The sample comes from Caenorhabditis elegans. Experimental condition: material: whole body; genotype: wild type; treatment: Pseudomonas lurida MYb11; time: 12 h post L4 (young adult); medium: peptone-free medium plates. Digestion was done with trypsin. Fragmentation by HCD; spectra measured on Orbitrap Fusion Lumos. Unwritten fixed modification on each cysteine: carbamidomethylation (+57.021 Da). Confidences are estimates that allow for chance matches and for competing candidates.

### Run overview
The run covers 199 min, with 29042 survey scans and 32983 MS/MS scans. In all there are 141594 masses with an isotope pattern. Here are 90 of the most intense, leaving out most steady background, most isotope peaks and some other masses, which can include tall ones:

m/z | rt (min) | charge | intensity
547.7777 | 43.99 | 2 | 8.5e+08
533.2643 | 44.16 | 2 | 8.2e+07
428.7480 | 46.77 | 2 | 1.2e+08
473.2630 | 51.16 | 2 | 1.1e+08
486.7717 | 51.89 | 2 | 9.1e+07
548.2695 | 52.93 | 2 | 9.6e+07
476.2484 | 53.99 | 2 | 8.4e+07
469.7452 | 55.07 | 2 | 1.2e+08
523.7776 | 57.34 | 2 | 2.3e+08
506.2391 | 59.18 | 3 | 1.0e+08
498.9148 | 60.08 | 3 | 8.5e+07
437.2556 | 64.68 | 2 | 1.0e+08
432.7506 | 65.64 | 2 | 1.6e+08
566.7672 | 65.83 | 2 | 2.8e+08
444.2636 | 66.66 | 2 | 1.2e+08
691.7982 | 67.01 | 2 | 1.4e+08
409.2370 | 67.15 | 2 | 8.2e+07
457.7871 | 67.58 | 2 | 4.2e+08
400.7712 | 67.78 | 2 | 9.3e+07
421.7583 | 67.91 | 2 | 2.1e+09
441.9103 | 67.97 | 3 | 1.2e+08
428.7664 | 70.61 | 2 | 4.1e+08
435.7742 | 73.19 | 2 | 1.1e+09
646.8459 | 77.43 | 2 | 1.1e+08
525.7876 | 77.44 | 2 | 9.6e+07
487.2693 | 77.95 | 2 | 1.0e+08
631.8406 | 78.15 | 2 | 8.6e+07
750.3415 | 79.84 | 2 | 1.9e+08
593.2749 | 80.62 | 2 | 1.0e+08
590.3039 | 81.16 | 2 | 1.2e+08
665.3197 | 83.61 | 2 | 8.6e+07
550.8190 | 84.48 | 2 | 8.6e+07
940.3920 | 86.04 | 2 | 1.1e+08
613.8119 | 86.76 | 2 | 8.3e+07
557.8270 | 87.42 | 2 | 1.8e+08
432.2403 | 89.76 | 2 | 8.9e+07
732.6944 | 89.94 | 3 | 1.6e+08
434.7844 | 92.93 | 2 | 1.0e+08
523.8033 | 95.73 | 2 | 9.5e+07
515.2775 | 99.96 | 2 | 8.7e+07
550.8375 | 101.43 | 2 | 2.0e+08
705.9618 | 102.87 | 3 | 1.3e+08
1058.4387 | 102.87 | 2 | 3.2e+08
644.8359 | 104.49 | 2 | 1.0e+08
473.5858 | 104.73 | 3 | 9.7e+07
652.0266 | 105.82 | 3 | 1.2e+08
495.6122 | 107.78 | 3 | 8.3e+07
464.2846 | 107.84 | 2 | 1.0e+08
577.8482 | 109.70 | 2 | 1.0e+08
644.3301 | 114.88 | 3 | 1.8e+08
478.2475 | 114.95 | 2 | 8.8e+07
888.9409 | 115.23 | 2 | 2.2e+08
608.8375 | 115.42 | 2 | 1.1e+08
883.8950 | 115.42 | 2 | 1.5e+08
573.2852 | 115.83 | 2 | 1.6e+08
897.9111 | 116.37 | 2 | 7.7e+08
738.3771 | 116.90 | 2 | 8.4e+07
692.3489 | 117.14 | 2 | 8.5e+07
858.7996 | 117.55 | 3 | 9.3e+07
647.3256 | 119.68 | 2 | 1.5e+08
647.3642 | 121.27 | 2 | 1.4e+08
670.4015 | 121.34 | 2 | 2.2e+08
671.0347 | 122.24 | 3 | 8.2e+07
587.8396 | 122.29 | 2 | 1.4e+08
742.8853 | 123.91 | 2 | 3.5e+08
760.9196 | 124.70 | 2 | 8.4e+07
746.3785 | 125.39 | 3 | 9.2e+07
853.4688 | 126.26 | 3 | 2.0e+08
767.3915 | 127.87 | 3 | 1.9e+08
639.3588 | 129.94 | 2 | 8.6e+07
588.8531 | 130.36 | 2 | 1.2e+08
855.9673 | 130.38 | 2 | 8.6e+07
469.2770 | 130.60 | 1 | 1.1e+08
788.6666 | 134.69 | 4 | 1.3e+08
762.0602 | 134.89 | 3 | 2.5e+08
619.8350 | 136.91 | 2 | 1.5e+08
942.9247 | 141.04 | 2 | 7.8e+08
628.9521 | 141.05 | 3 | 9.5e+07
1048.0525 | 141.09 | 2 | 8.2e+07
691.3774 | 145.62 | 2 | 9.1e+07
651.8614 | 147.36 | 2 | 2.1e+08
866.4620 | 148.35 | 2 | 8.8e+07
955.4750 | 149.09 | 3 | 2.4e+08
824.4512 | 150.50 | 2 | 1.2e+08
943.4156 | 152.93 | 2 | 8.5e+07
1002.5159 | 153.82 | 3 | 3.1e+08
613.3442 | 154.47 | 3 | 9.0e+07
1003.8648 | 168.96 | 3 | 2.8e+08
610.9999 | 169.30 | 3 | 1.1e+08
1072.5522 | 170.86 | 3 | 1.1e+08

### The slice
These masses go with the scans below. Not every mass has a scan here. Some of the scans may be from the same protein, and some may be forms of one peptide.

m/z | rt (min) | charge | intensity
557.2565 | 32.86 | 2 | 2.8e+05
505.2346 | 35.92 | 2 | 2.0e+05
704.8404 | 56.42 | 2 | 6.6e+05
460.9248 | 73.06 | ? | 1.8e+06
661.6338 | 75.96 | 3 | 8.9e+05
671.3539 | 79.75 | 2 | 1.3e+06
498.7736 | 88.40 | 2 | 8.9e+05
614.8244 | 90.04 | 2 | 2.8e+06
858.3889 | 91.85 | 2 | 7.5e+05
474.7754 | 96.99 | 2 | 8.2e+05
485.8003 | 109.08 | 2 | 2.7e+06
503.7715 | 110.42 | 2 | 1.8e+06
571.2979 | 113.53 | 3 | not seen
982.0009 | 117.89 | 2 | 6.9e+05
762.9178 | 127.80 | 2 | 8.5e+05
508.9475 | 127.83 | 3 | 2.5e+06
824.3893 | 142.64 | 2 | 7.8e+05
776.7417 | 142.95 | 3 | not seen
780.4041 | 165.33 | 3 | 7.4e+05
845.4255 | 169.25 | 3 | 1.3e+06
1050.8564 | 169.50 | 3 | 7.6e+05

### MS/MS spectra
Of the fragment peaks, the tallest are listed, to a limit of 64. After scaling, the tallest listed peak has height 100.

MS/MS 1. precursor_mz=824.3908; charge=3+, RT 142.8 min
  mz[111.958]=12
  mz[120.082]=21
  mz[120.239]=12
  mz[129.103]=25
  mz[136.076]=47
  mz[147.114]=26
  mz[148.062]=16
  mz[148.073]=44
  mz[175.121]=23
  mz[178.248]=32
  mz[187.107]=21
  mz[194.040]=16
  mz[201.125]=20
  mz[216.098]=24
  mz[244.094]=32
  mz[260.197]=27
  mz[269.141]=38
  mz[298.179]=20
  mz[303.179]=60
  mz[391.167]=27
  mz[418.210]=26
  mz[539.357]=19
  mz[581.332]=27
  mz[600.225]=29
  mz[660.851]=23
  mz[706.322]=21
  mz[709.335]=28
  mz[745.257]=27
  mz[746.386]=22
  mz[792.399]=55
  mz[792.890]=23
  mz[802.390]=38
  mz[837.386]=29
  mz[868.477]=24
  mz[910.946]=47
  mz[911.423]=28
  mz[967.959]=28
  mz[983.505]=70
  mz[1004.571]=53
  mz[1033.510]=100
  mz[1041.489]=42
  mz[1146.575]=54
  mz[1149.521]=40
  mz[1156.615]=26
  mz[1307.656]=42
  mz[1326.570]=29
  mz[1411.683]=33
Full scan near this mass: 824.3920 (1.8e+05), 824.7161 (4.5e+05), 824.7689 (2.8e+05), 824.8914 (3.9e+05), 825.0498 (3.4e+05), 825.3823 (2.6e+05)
Matched peaks: -
Suggested sequence: no peptide assigned

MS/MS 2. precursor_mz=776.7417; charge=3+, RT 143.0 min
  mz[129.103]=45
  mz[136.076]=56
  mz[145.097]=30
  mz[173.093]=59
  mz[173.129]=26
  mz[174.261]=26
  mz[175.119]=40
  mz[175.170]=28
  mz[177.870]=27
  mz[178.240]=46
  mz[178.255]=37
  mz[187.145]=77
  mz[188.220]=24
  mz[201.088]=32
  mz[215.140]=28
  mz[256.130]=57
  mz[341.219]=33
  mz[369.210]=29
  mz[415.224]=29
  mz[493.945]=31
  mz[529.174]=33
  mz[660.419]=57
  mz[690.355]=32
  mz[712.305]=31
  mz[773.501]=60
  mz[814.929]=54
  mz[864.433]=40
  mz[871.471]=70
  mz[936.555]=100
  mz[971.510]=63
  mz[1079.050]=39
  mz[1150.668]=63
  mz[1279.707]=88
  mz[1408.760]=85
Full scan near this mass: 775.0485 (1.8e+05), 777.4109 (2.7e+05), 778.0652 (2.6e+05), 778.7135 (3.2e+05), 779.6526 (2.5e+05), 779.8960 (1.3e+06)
Matched peaks: 660.419 = y5 | 773.501 = y6 | 936.555 = y7 | 1150.668 = y9 | 1279.707 = y10 | 1408.760 = y11 | 814.929 = y13^2 | 871.471 = y14^2 | 971.510 = y16^2 | 173.093 = b2 | 129.103 = y1-18 | 256.130 = b3-18 | 369.210 = b4-18 | 145.097 = a2 | 187.145 = int. TI-28 | 201.088 = int. AE | 215.140 = int. TI | 136.076 = imm(Y)
Suggested sequence: TATIAELGYEEDVYIFRPLK - 99%

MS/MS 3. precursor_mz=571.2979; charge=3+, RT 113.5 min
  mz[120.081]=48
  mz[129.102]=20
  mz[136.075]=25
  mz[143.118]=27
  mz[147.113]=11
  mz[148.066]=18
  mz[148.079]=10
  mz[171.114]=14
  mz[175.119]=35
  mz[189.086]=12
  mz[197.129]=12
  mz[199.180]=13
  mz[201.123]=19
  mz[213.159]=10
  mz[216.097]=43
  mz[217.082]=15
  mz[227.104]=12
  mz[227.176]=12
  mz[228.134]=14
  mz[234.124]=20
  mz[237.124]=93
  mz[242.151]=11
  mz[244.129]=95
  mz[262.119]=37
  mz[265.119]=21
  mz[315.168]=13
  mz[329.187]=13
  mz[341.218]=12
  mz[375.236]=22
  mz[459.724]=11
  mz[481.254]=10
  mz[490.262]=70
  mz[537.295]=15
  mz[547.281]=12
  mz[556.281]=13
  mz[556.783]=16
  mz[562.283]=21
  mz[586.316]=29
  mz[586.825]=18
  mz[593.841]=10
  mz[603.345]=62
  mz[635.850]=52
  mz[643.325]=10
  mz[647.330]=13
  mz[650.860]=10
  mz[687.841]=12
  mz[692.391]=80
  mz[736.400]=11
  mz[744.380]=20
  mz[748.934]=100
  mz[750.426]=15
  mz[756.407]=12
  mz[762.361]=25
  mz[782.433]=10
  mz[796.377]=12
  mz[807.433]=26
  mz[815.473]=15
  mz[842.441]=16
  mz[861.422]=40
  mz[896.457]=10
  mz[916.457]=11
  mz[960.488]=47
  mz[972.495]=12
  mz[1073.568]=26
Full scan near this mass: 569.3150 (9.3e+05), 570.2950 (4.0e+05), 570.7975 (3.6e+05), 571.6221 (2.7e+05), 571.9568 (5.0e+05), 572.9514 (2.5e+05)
Matched peaks: 175.119 = y1 | 647.330 = y5 | 762.361 = y6 | 861.422 = y7 | 960.488 = y8 | 1073.568 = y9 | 537.295 = y9^2 | 593.841 = y10^2 | 650.860 = y11^2 | 265.119 = b2 | 315.168 = y5-18^2 | 237.124 = a2 | 341.218 = int. NII | 120.081 = imm(F) | 136.075 = imm(Y)
Suggested sequence: TYFNIIVVDSCKPR - 99%

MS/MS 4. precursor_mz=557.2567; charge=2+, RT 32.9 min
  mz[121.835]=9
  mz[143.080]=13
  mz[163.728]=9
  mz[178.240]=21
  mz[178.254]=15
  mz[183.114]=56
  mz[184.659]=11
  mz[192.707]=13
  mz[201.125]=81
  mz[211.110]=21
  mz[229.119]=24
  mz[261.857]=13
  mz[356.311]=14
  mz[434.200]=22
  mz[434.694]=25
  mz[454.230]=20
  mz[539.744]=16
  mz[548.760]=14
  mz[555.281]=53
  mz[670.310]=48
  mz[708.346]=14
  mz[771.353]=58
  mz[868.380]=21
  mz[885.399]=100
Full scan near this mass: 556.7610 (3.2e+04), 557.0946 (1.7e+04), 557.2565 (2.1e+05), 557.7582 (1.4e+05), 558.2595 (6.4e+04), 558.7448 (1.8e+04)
Matched peaks: 454.230 = y4 | 555.281 = y5 | 670.310 = y6 | 771.353 = y7 | 885.399 = y8 | 229.119 = b2 | 868.380 = y8-17 | 434.200 = y8-18^2 | 434.694 = y8-17^2 | 211.110 = b2-18 | 201.125 = a2
Suggested sequence: EVNTDTGSYK - 99%

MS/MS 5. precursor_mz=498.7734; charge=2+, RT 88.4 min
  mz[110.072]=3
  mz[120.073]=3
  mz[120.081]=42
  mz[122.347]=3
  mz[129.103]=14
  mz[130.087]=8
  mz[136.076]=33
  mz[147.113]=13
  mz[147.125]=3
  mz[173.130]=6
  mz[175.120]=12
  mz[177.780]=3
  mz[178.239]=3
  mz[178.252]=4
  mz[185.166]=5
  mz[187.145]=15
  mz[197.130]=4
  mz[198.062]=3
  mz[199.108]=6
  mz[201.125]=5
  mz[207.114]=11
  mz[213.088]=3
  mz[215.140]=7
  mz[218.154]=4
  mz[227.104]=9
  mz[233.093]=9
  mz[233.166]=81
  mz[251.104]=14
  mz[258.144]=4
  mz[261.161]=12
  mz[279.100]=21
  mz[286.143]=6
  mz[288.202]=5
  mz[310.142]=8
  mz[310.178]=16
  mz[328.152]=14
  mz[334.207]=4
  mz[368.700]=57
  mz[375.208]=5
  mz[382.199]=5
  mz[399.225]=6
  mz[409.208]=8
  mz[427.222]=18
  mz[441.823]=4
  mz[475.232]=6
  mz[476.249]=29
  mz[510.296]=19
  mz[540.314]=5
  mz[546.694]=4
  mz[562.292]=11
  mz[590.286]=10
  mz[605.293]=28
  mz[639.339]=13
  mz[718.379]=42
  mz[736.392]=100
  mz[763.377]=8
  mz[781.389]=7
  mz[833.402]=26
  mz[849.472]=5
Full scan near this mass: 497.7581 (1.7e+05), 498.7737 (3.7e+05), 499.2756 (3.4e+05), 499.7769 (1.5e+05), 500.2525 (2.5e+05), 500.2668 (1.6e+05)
Matched peaks: 147.113 = y1 | 310.178 = y2 | 510.296 = y4 | 639.339 = y5 | 736.392 = y6 | 368.700 = y6^2 | 849.472 = y7 | 261.161 = b2 | 129.103 = y1-18 | 130.087 = y1-17 | 718.379 = y6-18 | 233.166 = a2 | 173.130 = int. TV-28 | 199.108 = int. PE-28 | 201.125 = int. TV | 227.104 = int. PE | 310.142 = int. PET-18 | 328.152 = int. PET | 427.222 = int. PETV | 590.286 = int. PETVY | 120.081 = imm(F) | 136.076 = imm(Y)
Suggested sequence: FLPETVYK - 99%

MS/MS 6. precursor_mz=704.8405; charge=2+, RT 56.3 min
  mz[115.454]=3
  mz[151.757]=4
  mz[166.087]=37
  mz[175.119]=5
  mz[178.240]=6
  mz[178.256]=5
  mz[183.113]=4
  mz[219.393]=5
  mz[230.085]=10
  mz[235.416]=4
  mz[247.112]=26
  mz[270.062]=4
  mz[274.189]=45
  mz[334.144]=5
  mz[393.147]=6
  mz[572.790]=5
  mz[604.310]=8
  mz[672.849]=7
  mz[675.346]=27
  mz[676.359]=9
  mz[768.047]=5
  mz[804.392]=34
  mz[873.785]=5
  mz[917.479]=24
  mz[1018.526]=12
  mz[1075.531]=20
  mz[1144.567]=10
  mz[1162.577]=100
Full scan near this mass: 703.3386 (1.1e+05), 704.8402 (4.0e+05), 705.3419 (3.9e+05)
Matched peaks: 175.119 = y1 | 274.189 = y2 | 604.310 = y5 | 675.346 = y6 | 804.392 = y7 | 917.479 = y8 | 1018.526 = y9 | 1075.531 = y10 | 1162.577 = y11 | 247.112 = b2 | 334.144 = b3 | 1144.567 = y11-18 | 572.790 = y11-18^2 | 183.113 = b2-64 | 672.849 = parent-64^2 | 393.147 = int. M(ox)SGT
Suggested sequence: VM(ox)SGTLEANTDVR - 99%

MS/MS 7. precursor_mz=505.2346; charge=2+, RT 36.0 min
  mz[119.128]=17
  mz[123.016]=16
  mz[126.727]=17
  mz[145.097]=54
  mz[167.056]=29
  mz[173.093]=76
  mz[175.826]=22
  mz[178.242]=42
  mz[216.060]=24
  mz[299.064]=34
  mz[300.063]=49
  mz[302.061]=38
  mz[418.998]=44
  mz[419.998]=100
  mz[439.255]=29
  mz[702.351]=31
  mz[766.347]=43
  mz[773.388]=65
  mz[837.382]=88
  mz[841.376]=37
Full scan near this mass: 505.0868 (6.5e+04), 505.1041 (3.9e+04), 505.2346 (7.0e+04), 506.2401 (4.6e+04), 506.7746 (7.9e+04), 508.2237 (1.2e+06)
Matched peaks: 766.347 = y6 | 837.382 = y7 | 173.093 = b2 | 145.097 = a2
Suggested sequence: TAASDIEM(ox)R - 90%

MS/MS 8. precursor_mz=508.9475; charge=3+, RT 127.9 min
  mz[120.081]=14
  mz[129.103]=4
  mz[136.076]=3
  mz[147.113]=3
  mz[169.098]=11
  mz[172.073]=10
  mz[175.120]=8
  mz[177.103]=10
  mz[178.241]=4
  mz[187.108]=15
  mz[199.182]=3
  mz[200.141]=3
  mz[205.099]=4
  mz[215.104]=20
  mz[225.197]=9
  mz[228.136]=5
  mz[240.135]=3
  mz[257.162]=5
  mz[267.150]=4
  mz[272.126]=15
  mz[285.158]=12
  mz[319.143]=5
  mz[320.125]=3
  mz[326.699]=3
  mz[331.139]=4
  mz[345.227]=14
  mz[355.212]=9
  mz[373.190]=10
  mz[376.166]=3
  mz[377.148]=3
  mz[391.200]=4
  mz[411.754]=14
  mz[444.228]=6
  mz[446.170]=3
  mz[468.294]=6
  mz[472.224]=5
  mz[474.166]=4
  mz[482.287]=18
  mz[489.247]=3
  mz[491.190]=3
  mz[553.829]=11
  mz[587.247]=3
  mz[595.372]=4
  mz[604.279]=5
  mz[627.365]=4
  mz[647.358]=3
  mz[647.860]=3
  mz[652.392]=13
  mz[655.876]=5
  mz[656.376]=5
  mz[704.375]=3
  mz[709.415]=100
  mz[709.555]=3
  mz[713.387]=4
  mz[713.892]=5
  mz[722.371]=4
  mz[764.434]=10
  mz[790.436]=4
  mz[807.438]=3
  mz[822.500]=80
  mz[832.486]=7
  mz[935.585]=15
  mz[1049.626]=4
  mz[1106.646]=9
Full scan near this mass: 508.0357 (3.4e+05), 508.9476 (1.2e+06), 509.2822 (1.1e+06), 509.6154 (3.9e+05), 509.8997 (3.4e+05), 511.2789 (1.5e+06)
Matched peaks: 175.120 = y1 | 345.227 = y3 | 482.287 = y4 | 595.372 = y5 | 652.392 = y6 | 326.699 = y6^2 | 709.415 = y7 | 355.212 = y7^2 | 822.500 = y8 | 411.754 = y8^2 | 935.585 = y9 | 468.294 = y9^2 | 1049.626 = y10 | 1106.646 = y11 | 553.829 = y11^2 | 627.365 = y12^2 | 655.876 = y13^2 | 713.387 = y14^2 | 215.104 = b2 | 272.126 = b3 | 647.358 = y13-17^2 | 187.108 = a2 | 172.073 = int. GN | 177.103 = int. GF-28 | 200.141 = int. NI-28 | 205.099 = int. GF | 228.136 = int. NI | 285.158 = int. GNI | 319.143 = int. FGN | 320.125 = int. DGF | 376.166 = int. GFGN | 377.148 = int. DGFG | 120.081 = imm(F) | 647.860 = y13-17^2 iso1 | 656.376 = y13^2 iso1 | 713.892 = y14^2 iso1
Suggested sequence: VDGFGNILGGIHGLR - 99%

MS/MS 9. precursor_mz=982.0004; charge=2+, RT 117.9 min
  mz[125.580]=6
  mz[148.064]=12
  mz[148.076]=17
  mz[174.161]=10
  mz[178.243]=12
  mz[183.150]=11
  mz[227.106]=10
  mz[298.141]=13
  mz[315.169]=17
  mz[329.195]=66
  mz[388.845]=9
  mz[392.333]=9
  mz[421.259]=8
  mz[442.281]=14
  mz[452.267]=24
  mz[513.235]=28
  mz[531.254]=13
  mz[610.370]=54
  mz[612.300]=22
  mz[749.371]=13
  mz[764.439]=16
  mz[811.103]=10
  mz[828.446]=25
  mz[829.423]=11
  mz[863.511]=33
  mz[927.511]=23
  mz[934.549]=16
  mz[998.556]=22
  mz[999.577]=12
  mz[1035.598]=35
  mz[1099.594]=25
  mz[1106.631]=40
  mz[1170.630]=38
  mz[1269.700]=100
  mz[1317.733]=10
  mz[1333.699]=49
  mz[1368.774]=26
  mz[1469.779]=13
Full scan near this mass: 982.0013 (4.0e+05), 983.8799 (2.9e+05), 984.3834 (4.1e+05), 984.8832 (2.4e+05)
Matched peaks: 329.195 = y3 | 442.281 = y4 | 610.370 = y6 | 828.446 = y8 | 927.511 = y9 | 998.556 = y10 | 1099.594 = y11 | 1170.630 = y12 | 1333.699 = y13 | 863.511 = y9-64 | 934.549 = y10-64 | 1035.598 = y11-64 | 1106.631 = y12-64 | 1269.700 = y13-64 | 1368.774 = y14-64 | 298.141 = b3-18 | 513.235 = b5-18 | 612.300 = b6-18 | 315.169 = int. TVN
Suggested sequence: DTVNTVYATAVAM(ox)PALPGR - 99%

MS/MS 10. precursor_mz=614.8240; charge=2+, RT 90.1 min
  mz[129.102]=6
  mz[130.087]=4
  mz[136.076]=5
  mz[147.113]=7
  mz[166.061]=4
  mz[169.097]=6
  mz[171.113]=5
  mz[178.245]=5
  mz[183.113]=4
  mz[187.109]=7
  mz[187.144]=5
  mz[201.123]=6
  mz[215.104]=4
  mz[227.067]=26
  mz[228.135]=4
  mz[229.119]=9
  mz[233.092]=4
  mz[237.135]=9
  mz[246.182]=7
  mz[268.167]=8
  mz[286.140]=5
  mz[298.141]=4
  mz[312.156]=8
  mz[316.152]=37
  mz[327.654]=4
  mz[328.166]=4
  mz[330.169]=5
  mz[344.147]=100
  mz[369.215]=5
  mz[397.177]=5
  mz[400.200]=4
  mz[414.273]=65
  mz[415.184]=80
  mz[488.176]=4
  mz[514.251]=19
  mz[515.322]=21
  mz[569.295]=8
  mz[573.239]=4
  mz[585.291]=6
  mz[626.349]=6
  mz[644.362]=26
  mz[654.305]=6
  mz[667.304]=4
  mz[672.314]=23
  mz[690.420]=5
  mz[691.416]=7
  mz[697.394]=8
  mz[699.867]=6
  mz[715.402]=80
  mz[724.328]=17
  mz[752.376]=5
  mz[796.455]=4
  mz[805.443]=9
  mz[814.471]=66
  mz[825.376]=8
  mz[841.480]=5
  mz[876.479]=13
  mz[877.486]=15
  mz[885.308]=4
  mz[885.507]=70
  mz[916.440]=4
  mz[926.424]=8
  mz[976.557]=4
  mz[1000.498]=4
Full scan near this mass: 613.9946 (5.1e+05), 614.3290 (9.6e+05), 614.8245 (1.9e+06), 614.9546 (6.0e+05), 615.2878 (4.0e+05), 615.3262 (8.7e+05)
Matched peaks: 147.113 = y1 | 246.182 = y2 | 414.273 = y4 | 515.322 = y5 | 644.362 = y6 | 715.402 = y7 | 814.471 = y8 | 885.507 = y9 | 344.147 = b3 | 415.184 = b4 | 514.251 = b5 | 585.291 = b6 | 129.102 = y1-18 | 130.087 = y1-17 | 626.349 = y6-18 | 697.394 = y7-18 | 796.455 = y8-18 | 227.067 = b2-18 | 397.177 = b4-18 | 316.152 = a3 | 169.097 = int. PA | 171.113 = int. VA | 187.109 = int. DV-28 | 215.104 = int. DV | 268.167 = int. PAV | 286.140 = int. DVA | 369.215 = int. TPAV
Suggested sequence: (ac)-SDVAVAETPAVK - 99%

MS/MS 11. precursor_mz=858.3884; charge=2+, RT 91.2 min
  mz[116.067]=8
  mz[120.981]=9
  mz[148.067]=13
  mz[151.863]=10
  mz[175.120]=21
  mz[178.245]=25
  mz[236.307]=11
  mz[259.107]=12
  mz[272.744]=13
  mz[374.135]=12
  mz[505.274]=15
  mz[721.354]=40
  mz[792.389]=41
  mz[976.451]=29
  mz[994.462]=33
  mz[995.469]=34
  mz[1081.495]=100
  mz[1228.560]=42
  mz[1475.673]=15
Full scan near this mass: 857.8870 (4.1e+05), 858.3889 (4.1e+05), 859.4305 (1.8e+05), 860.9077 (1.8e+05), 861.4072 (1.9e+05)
Matched peaks: -
Suggested sequence: unassigned

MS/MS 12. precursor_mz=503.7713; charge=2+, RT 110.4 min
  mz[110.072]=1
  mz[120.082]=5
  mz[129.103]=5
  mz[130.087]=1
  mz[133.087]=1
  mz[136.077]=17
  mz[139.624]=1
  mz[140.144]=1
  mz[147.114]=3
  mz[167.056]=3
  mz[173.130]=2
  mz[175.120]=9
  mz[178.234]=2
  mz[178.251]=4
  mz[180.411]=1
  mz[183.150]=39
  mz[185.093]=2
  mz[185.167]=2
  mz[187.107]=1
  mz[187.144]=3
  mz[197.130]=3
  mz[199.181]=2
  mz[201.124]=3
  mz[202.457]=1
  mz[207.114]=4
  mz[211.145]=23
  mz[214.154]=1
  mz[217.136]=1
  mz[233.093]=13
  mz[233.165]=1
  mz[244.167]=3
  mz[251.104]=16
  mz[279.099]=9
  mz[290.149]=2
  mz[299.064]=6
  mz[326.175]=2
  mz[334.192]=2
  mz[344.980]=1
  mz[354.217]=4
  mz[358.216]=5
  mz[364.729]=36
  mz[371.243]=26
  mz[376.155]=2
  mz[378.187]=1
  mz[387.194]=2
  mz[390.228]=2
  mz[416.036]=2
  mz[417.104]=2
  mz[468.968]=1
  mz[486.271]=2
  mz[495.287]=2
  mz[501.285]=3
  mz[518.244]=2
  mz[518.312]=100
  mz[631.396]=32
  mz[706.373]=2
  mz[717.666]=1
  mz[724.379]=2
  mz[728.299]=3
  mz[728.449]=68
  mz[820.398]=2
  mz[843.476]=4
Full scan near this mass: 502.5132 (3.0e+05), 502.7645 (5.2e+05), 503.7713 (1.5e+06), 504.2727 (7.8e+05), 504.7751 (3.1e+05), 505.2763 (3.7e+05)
Matched peaks: 175.120 = y1 | 371.243 = y3 | 518.312 = y4 | 631.396 = y5 | 728.449 = y6 | 364.729 = y6^2 | 843.476 = y7 | 279.099 = b2 | 376.155 = b3 | 354.217 = y3-17 | 501.285 = y4-17 | 251.104 = a2 | 183.150 = int. PI-28 | 197.130 = int. PV | 211.145 = int. PI | 326.175 = int. DPI | 358.216 = int. PIF | 120.082 = imm(F) | 136.077 = imm(Y)
Suggested sequence: YDPIFPVR - 99%

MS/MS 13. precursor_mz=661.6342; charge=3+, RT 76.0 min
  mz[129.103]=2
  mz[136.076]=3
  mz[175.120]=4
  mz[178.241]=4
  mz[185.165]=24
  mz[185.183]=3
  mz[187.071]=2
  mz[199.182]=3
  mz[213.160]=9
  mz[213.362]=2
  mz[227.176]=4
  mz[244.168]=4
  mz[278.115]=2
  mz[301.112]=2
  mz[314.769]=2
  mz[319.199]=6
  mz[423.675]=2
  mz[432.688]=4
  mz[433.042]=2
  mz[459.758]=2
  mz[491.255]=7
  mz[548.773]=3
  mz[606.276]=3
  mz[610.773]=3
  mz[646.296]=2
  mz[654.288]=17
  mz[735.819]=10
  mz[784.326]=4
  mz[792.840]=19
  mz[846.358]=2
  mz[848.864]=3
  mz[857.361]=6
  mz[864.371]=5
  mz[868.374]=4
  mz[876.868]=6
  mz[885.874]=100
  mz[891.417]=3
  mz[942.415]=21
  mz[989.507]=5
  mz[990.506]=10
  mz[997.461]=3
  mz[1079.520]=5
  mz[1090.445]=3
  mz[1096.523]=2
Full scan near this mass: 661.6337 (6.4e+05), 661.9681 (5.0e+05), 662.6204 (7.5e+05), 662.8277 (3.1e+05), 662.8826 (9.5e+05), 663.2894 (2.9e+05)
Matched peaks: 175.120 = y1 | 491.255 = y3 | 606.276 = y4 | 864.371 = y6 | 432.688 = y6^2 | 610.773 = y9^2 | 654.288 = y10^2 | 735.819 = y11^2 | 792.840 = y12^2 | 857.361 = y13^2 | 885.874 = y14^2 | 942.415 = y15^2 | 213.160 = b2 | 846.358 = y6-18 | 423.675 = y6-18^2 | 784.326 = y12-17^2 | 876.868 = y14-18^2 | 185.165 = a2 | 187.071 = int. GE | 278.115 = int. NY | 301.112 = int. GEN | 136.076 = imm(Y)
Suggested sequence: VLGENYSIQDEEDCRR - 99%

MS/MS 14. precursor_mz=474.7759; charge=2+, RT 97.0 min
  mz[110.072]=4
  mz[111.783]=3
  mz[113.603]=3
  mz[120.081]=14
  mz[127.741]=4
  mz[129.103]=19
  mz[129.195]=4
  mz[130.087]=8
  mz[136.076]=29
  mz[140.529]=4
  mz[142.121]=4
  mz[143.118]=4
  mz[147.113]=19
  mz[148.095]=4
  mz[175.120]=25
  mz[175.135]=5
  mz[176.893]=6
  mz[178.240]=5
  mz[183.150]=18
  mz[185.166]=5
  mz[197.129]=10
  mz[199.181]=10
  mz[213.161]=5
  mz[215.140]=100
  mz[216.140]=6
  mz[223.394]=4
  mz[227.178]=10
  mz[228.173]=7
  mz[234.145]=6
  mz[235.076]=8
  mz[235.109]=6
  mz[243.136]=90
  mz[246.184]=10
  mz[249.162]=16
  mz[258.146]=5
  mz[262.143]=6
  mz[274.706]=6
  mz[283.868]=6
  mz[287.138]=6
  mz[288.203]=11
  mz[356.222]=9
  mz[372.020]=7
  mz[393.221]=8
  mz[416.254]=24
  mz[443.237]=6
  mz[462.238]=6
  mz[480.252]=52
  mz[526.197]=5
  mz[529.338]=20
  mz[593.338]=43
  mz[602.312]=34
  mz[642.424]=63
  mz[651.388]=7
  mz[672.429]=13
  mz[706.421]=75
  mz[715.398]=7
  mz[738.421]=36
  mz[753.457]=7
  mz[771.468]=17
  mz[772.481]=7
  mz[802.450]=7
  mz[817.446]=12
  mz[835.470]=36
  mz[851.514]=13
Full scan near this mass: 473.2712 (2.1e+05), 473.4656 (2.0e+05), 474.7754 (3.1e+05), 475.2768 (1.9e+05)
Matched peaks: 147.113 = y1 | 246.184 = y2 | 393.221 = y3 | 480.252 = y4 | 593.338 = y5 | 706.421 = y6 | 835.470 = y7 | 243.136 = b2 | 356.222 = b3 | 802.450 = b7 | 129.103 = y1-18 | 130.087 = y1-17 | 228.173 = y2-18 | 416.254 = y4-64 | 462.238 = y4-18 | 529.338 = y5-64 | 642.424 = y6-64 | 771.468 = y7-64 | 817.446 = y7-18 | 215.140 = a2 | 199.181 = int. LL-28 | 227.178 = int. LL | 235.076 = int. SM(ox)
Suggested sequence: LELLSM(ox)VK - 99%

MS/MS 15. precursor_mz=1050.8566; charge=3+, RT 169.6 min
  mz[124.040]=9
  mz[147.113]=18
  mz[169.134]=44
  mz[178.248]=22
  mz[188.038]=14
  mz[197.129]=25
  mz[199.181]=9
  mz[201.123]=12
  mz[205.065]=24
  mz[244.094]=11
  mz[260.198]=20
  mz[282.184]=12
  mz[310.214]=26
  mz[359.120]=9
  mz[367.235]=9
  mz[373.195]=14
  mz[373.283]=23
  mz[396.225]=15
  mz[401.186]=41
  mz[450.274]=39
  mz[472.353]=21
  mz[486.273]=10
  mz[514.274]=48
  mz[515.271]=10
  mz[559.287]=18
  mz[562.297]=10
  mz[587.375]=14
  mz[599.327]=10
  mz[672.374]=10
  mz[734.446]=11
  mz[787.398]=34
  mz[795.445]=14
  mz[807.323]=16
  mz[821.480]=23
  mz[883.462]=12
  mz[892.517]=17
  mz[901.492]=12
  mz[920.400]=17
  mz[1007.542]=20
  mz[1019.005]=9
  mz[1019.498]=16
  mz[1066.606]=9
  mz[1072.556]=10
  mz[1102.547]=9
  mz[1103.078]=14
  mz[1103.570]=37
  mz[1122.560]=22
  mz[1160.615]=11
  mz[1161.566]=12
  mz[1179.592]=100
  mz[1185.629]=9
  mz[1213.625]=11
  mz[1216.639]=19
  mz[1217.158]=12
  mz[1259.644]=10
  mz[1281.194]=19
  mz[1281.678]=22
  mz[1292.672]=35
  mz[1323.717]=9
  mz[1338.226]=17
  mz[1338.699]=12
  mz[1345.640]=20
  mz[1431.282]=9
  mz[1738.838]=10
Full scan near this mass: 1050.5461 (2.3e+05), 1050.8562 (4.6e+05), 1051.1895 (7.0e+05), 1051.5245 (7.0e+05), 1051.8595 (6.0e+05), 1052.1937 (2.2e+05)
Matched peaks: 147.113 = y1 | 260.198 = y2 | 373.283 = y3 | 472.353 = y4 | 587.375 = y5 | 734.446 = y6 | 821.480 = y7 | 892.517 = y8 | 1007.542 = y9 | 1122.560 = y10 | 1179.592 = y11 | 1292.672 = y12 | 205.065 = b2 | 401.186 = b4 | 514.274 = b5 | 795.445 = b8 | 1072.556 = b10 | 1185.629 = b11 | 450.274 = b5-64 | 486.273 = a5 | 169.134 = int. PV-28 | 197.129 = int. PV | 201.123 = int. LS | 244.094 = int. NE | 282.184 = int. LPA | 310.214 = int. PVL | 359.120 = int. DNE | 396.225 = int. PALN | 559.287 = int. PALNY | 672.374 = int. PALNYL
Suggested sequence: GM(ox)PVLPALNYLDLSDNELGDDASFDVLIK - 99%

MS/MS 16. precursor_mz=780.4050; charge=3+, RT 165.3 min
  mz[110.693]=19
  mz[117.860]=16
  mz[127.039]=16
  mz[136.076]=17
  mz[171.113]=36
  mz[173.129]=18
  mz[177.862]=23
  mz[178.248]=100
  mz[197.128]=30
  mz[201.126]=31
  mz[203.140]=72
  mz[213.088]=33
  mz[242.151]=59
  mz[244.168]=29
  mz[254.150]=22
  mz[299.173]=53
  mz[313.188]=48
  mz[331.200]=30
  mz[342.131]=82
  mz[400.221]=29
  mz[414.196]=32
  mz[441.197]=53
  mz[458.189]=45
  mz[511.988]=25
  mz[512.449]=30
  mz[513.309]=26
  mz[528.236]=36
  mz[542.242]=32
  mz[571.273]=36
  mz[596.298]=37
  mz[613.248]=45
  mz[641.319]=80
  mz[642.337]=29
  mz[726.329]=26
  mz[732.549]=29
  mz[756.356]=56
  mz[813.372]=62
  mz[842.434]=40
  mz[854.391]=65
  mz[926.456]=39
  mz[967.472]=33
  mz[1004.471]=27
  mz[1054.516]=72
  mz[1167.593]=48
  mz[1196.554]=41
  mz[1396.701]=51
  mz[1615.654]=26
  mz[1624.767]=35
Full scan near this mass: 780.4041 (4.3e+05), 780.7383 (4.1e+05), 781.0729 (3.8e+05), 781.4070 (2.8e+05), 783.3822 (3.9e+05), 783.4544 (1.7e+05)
Matched peaks: -
Suggested sequence: no reliable match

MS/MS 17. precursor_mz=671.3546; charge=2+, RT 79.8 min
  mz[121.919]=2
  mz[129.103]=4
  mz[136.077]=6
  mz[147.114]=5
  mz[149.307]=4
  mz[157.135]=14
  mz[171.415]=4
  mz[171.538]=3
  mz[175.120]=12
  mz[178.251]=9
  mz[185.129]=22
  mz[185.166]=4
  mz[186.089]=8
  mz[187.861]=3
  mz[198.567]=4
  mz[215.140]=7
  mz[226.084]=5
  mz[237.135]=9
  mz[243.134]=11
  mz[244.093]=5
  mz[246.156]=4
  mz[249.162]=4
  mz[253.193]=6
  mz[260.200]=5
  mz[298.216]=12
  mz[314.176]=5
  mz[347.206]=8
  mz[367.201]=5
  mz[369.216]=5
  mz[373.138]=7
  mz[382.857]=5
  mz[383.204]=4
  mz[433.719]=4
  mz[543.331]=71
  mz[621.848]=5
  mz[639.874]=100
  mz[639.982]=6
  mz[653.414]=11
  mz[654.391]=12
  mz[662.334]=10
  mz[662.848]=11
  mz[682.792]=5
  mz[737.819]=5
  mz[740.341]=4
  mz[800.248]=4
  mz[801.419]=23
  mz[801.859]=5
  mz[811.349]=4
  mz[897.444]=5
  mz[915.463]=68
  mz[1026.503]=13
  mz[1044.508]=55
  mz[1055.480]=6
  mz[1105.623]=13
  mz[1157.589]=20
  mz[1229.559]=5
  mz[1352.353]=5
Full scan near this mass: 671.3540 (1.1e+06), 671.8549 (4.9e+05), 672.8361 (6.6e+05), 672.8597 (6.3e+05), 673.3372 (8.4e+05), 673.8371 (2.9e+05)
Matched peaks: 175.120 = y1 | 246.156 = y2 | 347.206 = y3 | 543.331 = y5 | 801.419 = y7 | 915.463 = y8 | 1044.508 = y9 | 1157.589 = y10 | 185.129 = b2 | 298.216 = b3 | 897.444 = y8-18 | 1026.503 = y9-18 | 157.135 = a2 | 662.848 = parent-17^2 | 215.140 = int. LE-28 | 226.084 = int. EN-18 | 243.134 = int. LE | 244.093 = int. EN | 314.176 = int. ALE | 369.216 = int. PVTA | 373.138 = int. ENE
Suggested sequence: LALENEEPVTAR - 99%

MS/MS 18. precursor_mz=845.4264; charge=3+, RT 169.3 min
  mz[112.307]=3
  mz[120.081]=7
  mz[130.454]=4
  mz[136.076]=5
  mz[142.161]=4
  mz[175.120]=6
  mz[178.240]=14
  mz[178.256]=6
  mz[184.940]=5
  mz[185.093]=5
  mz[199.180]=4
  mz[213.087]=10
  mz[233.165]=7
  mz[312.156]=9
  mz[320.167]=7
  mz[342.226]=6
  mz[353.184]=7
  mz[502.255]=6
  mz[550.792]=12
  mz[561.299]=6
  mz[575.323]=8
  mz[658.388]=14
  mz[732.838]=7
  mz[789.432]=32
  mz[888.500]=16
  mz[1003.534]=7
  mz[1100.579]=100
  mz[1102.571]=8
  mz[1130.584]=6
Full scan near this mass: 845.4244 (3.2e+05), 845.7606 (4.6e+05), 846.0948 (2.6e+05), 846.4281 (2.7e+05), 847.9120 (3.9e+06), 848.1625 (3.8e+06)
Matched peaks: 175.120 = y1 | 658.388 = y6 | 789.432 = y7 | 888.500 = y8 | 1003.534 = y9 | 1100.579 = y10 | 550.792 = y10^2 | 575.323 = b5 | 233.165 = a2 | 185.093 = int. PD-28 | 213.087 = int. PD | 312.156 = int. PDV | 120.081 = imm(F)
Suggested sequence: IFSQVVGDVDTCLPDVMAELGIR - 90%

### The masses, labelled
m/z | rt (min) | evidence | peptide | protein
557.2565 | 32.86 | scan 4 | EVNTDTGSYK | ntfc-1
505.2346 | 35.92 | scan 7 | TAASDIEM(ox)R | hrg-14
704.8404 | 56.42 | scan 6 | VM(ox)SGTLEANTDVR | eftu-2
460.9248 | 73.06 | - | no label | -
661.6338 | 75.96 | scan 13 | VLGENYSIQDEEDCRR | eftu-2
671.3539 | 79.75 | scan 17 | LALENEEPVTAR | hrg-14
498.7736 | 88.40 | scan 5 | FLPETVYK | eftu-2
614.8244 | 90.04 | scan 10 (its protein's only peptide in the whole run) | (ac)-SDVAVAETPAVK | hil-6 (or a close relative) (rests on one peptide)
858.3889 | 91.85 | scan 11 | no label | -
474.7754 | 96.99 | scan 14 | LELLSM(ox)VK | T19H12.2
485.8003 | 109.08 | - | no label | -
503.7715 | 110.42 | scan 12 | YDPIFPVR | ntfc-1
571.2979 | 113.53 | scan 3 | TYFNIIVVDSCKPR | ntfc-1
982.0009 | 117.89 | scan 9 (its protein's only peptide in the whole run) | DTVNTVYATAVAM(ox)PALPGR | col-122 (rests on one peptide)
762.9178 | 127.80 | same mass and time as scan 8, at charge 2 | VDGFGNILGGIHGLR | ntfc-1
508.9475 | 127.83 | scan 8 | VDGFGNILGGIHGLR | ntfc-1
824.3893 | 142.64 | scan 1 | no label | -
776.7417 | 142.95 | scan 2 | TATIAELGYEEDVYIFRPLK | eftu-2
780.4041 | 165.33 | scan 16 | no label | -
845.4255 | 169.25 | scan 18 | IFSQVVGDVDTCLPDVMAELGIR | eftu-2
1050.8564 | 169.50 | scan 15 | GM(ox)PVLPALNYLDLSDNELGDDASFDVLIK | T19H12.2

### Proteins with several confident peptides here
- Scans 2, 5, 6, 13 and 18: 5 peptides of Tr-type G domain-containing protein (eftu-2, Q23463). These scans cover residues 111-118, 384-406, 500-528 and 566-585 of its 974 residues.
- Scans 3, 4, 8 and 12: 4 peptides of Cytosolic purine 5'-nucleotidase (ntfc-1, Q95X21). These scans cover residues 72-79, 93-107, 253-266 and 276-285 of its 559 residues.
- Scans 7 and 17: 2 peptides of MFS domain-containing protein (hrg-14, H9G2Z4). These scans cover residues 479-499 of its 499 residues.
- Scans 14 and 15: 2 peptides of Acidic leucine-rich nuclear phosphoprotein 32-related protein 2 (T19H12.2, O01615). These scans cover residues 40-47 and 55-83 of its 225 residues.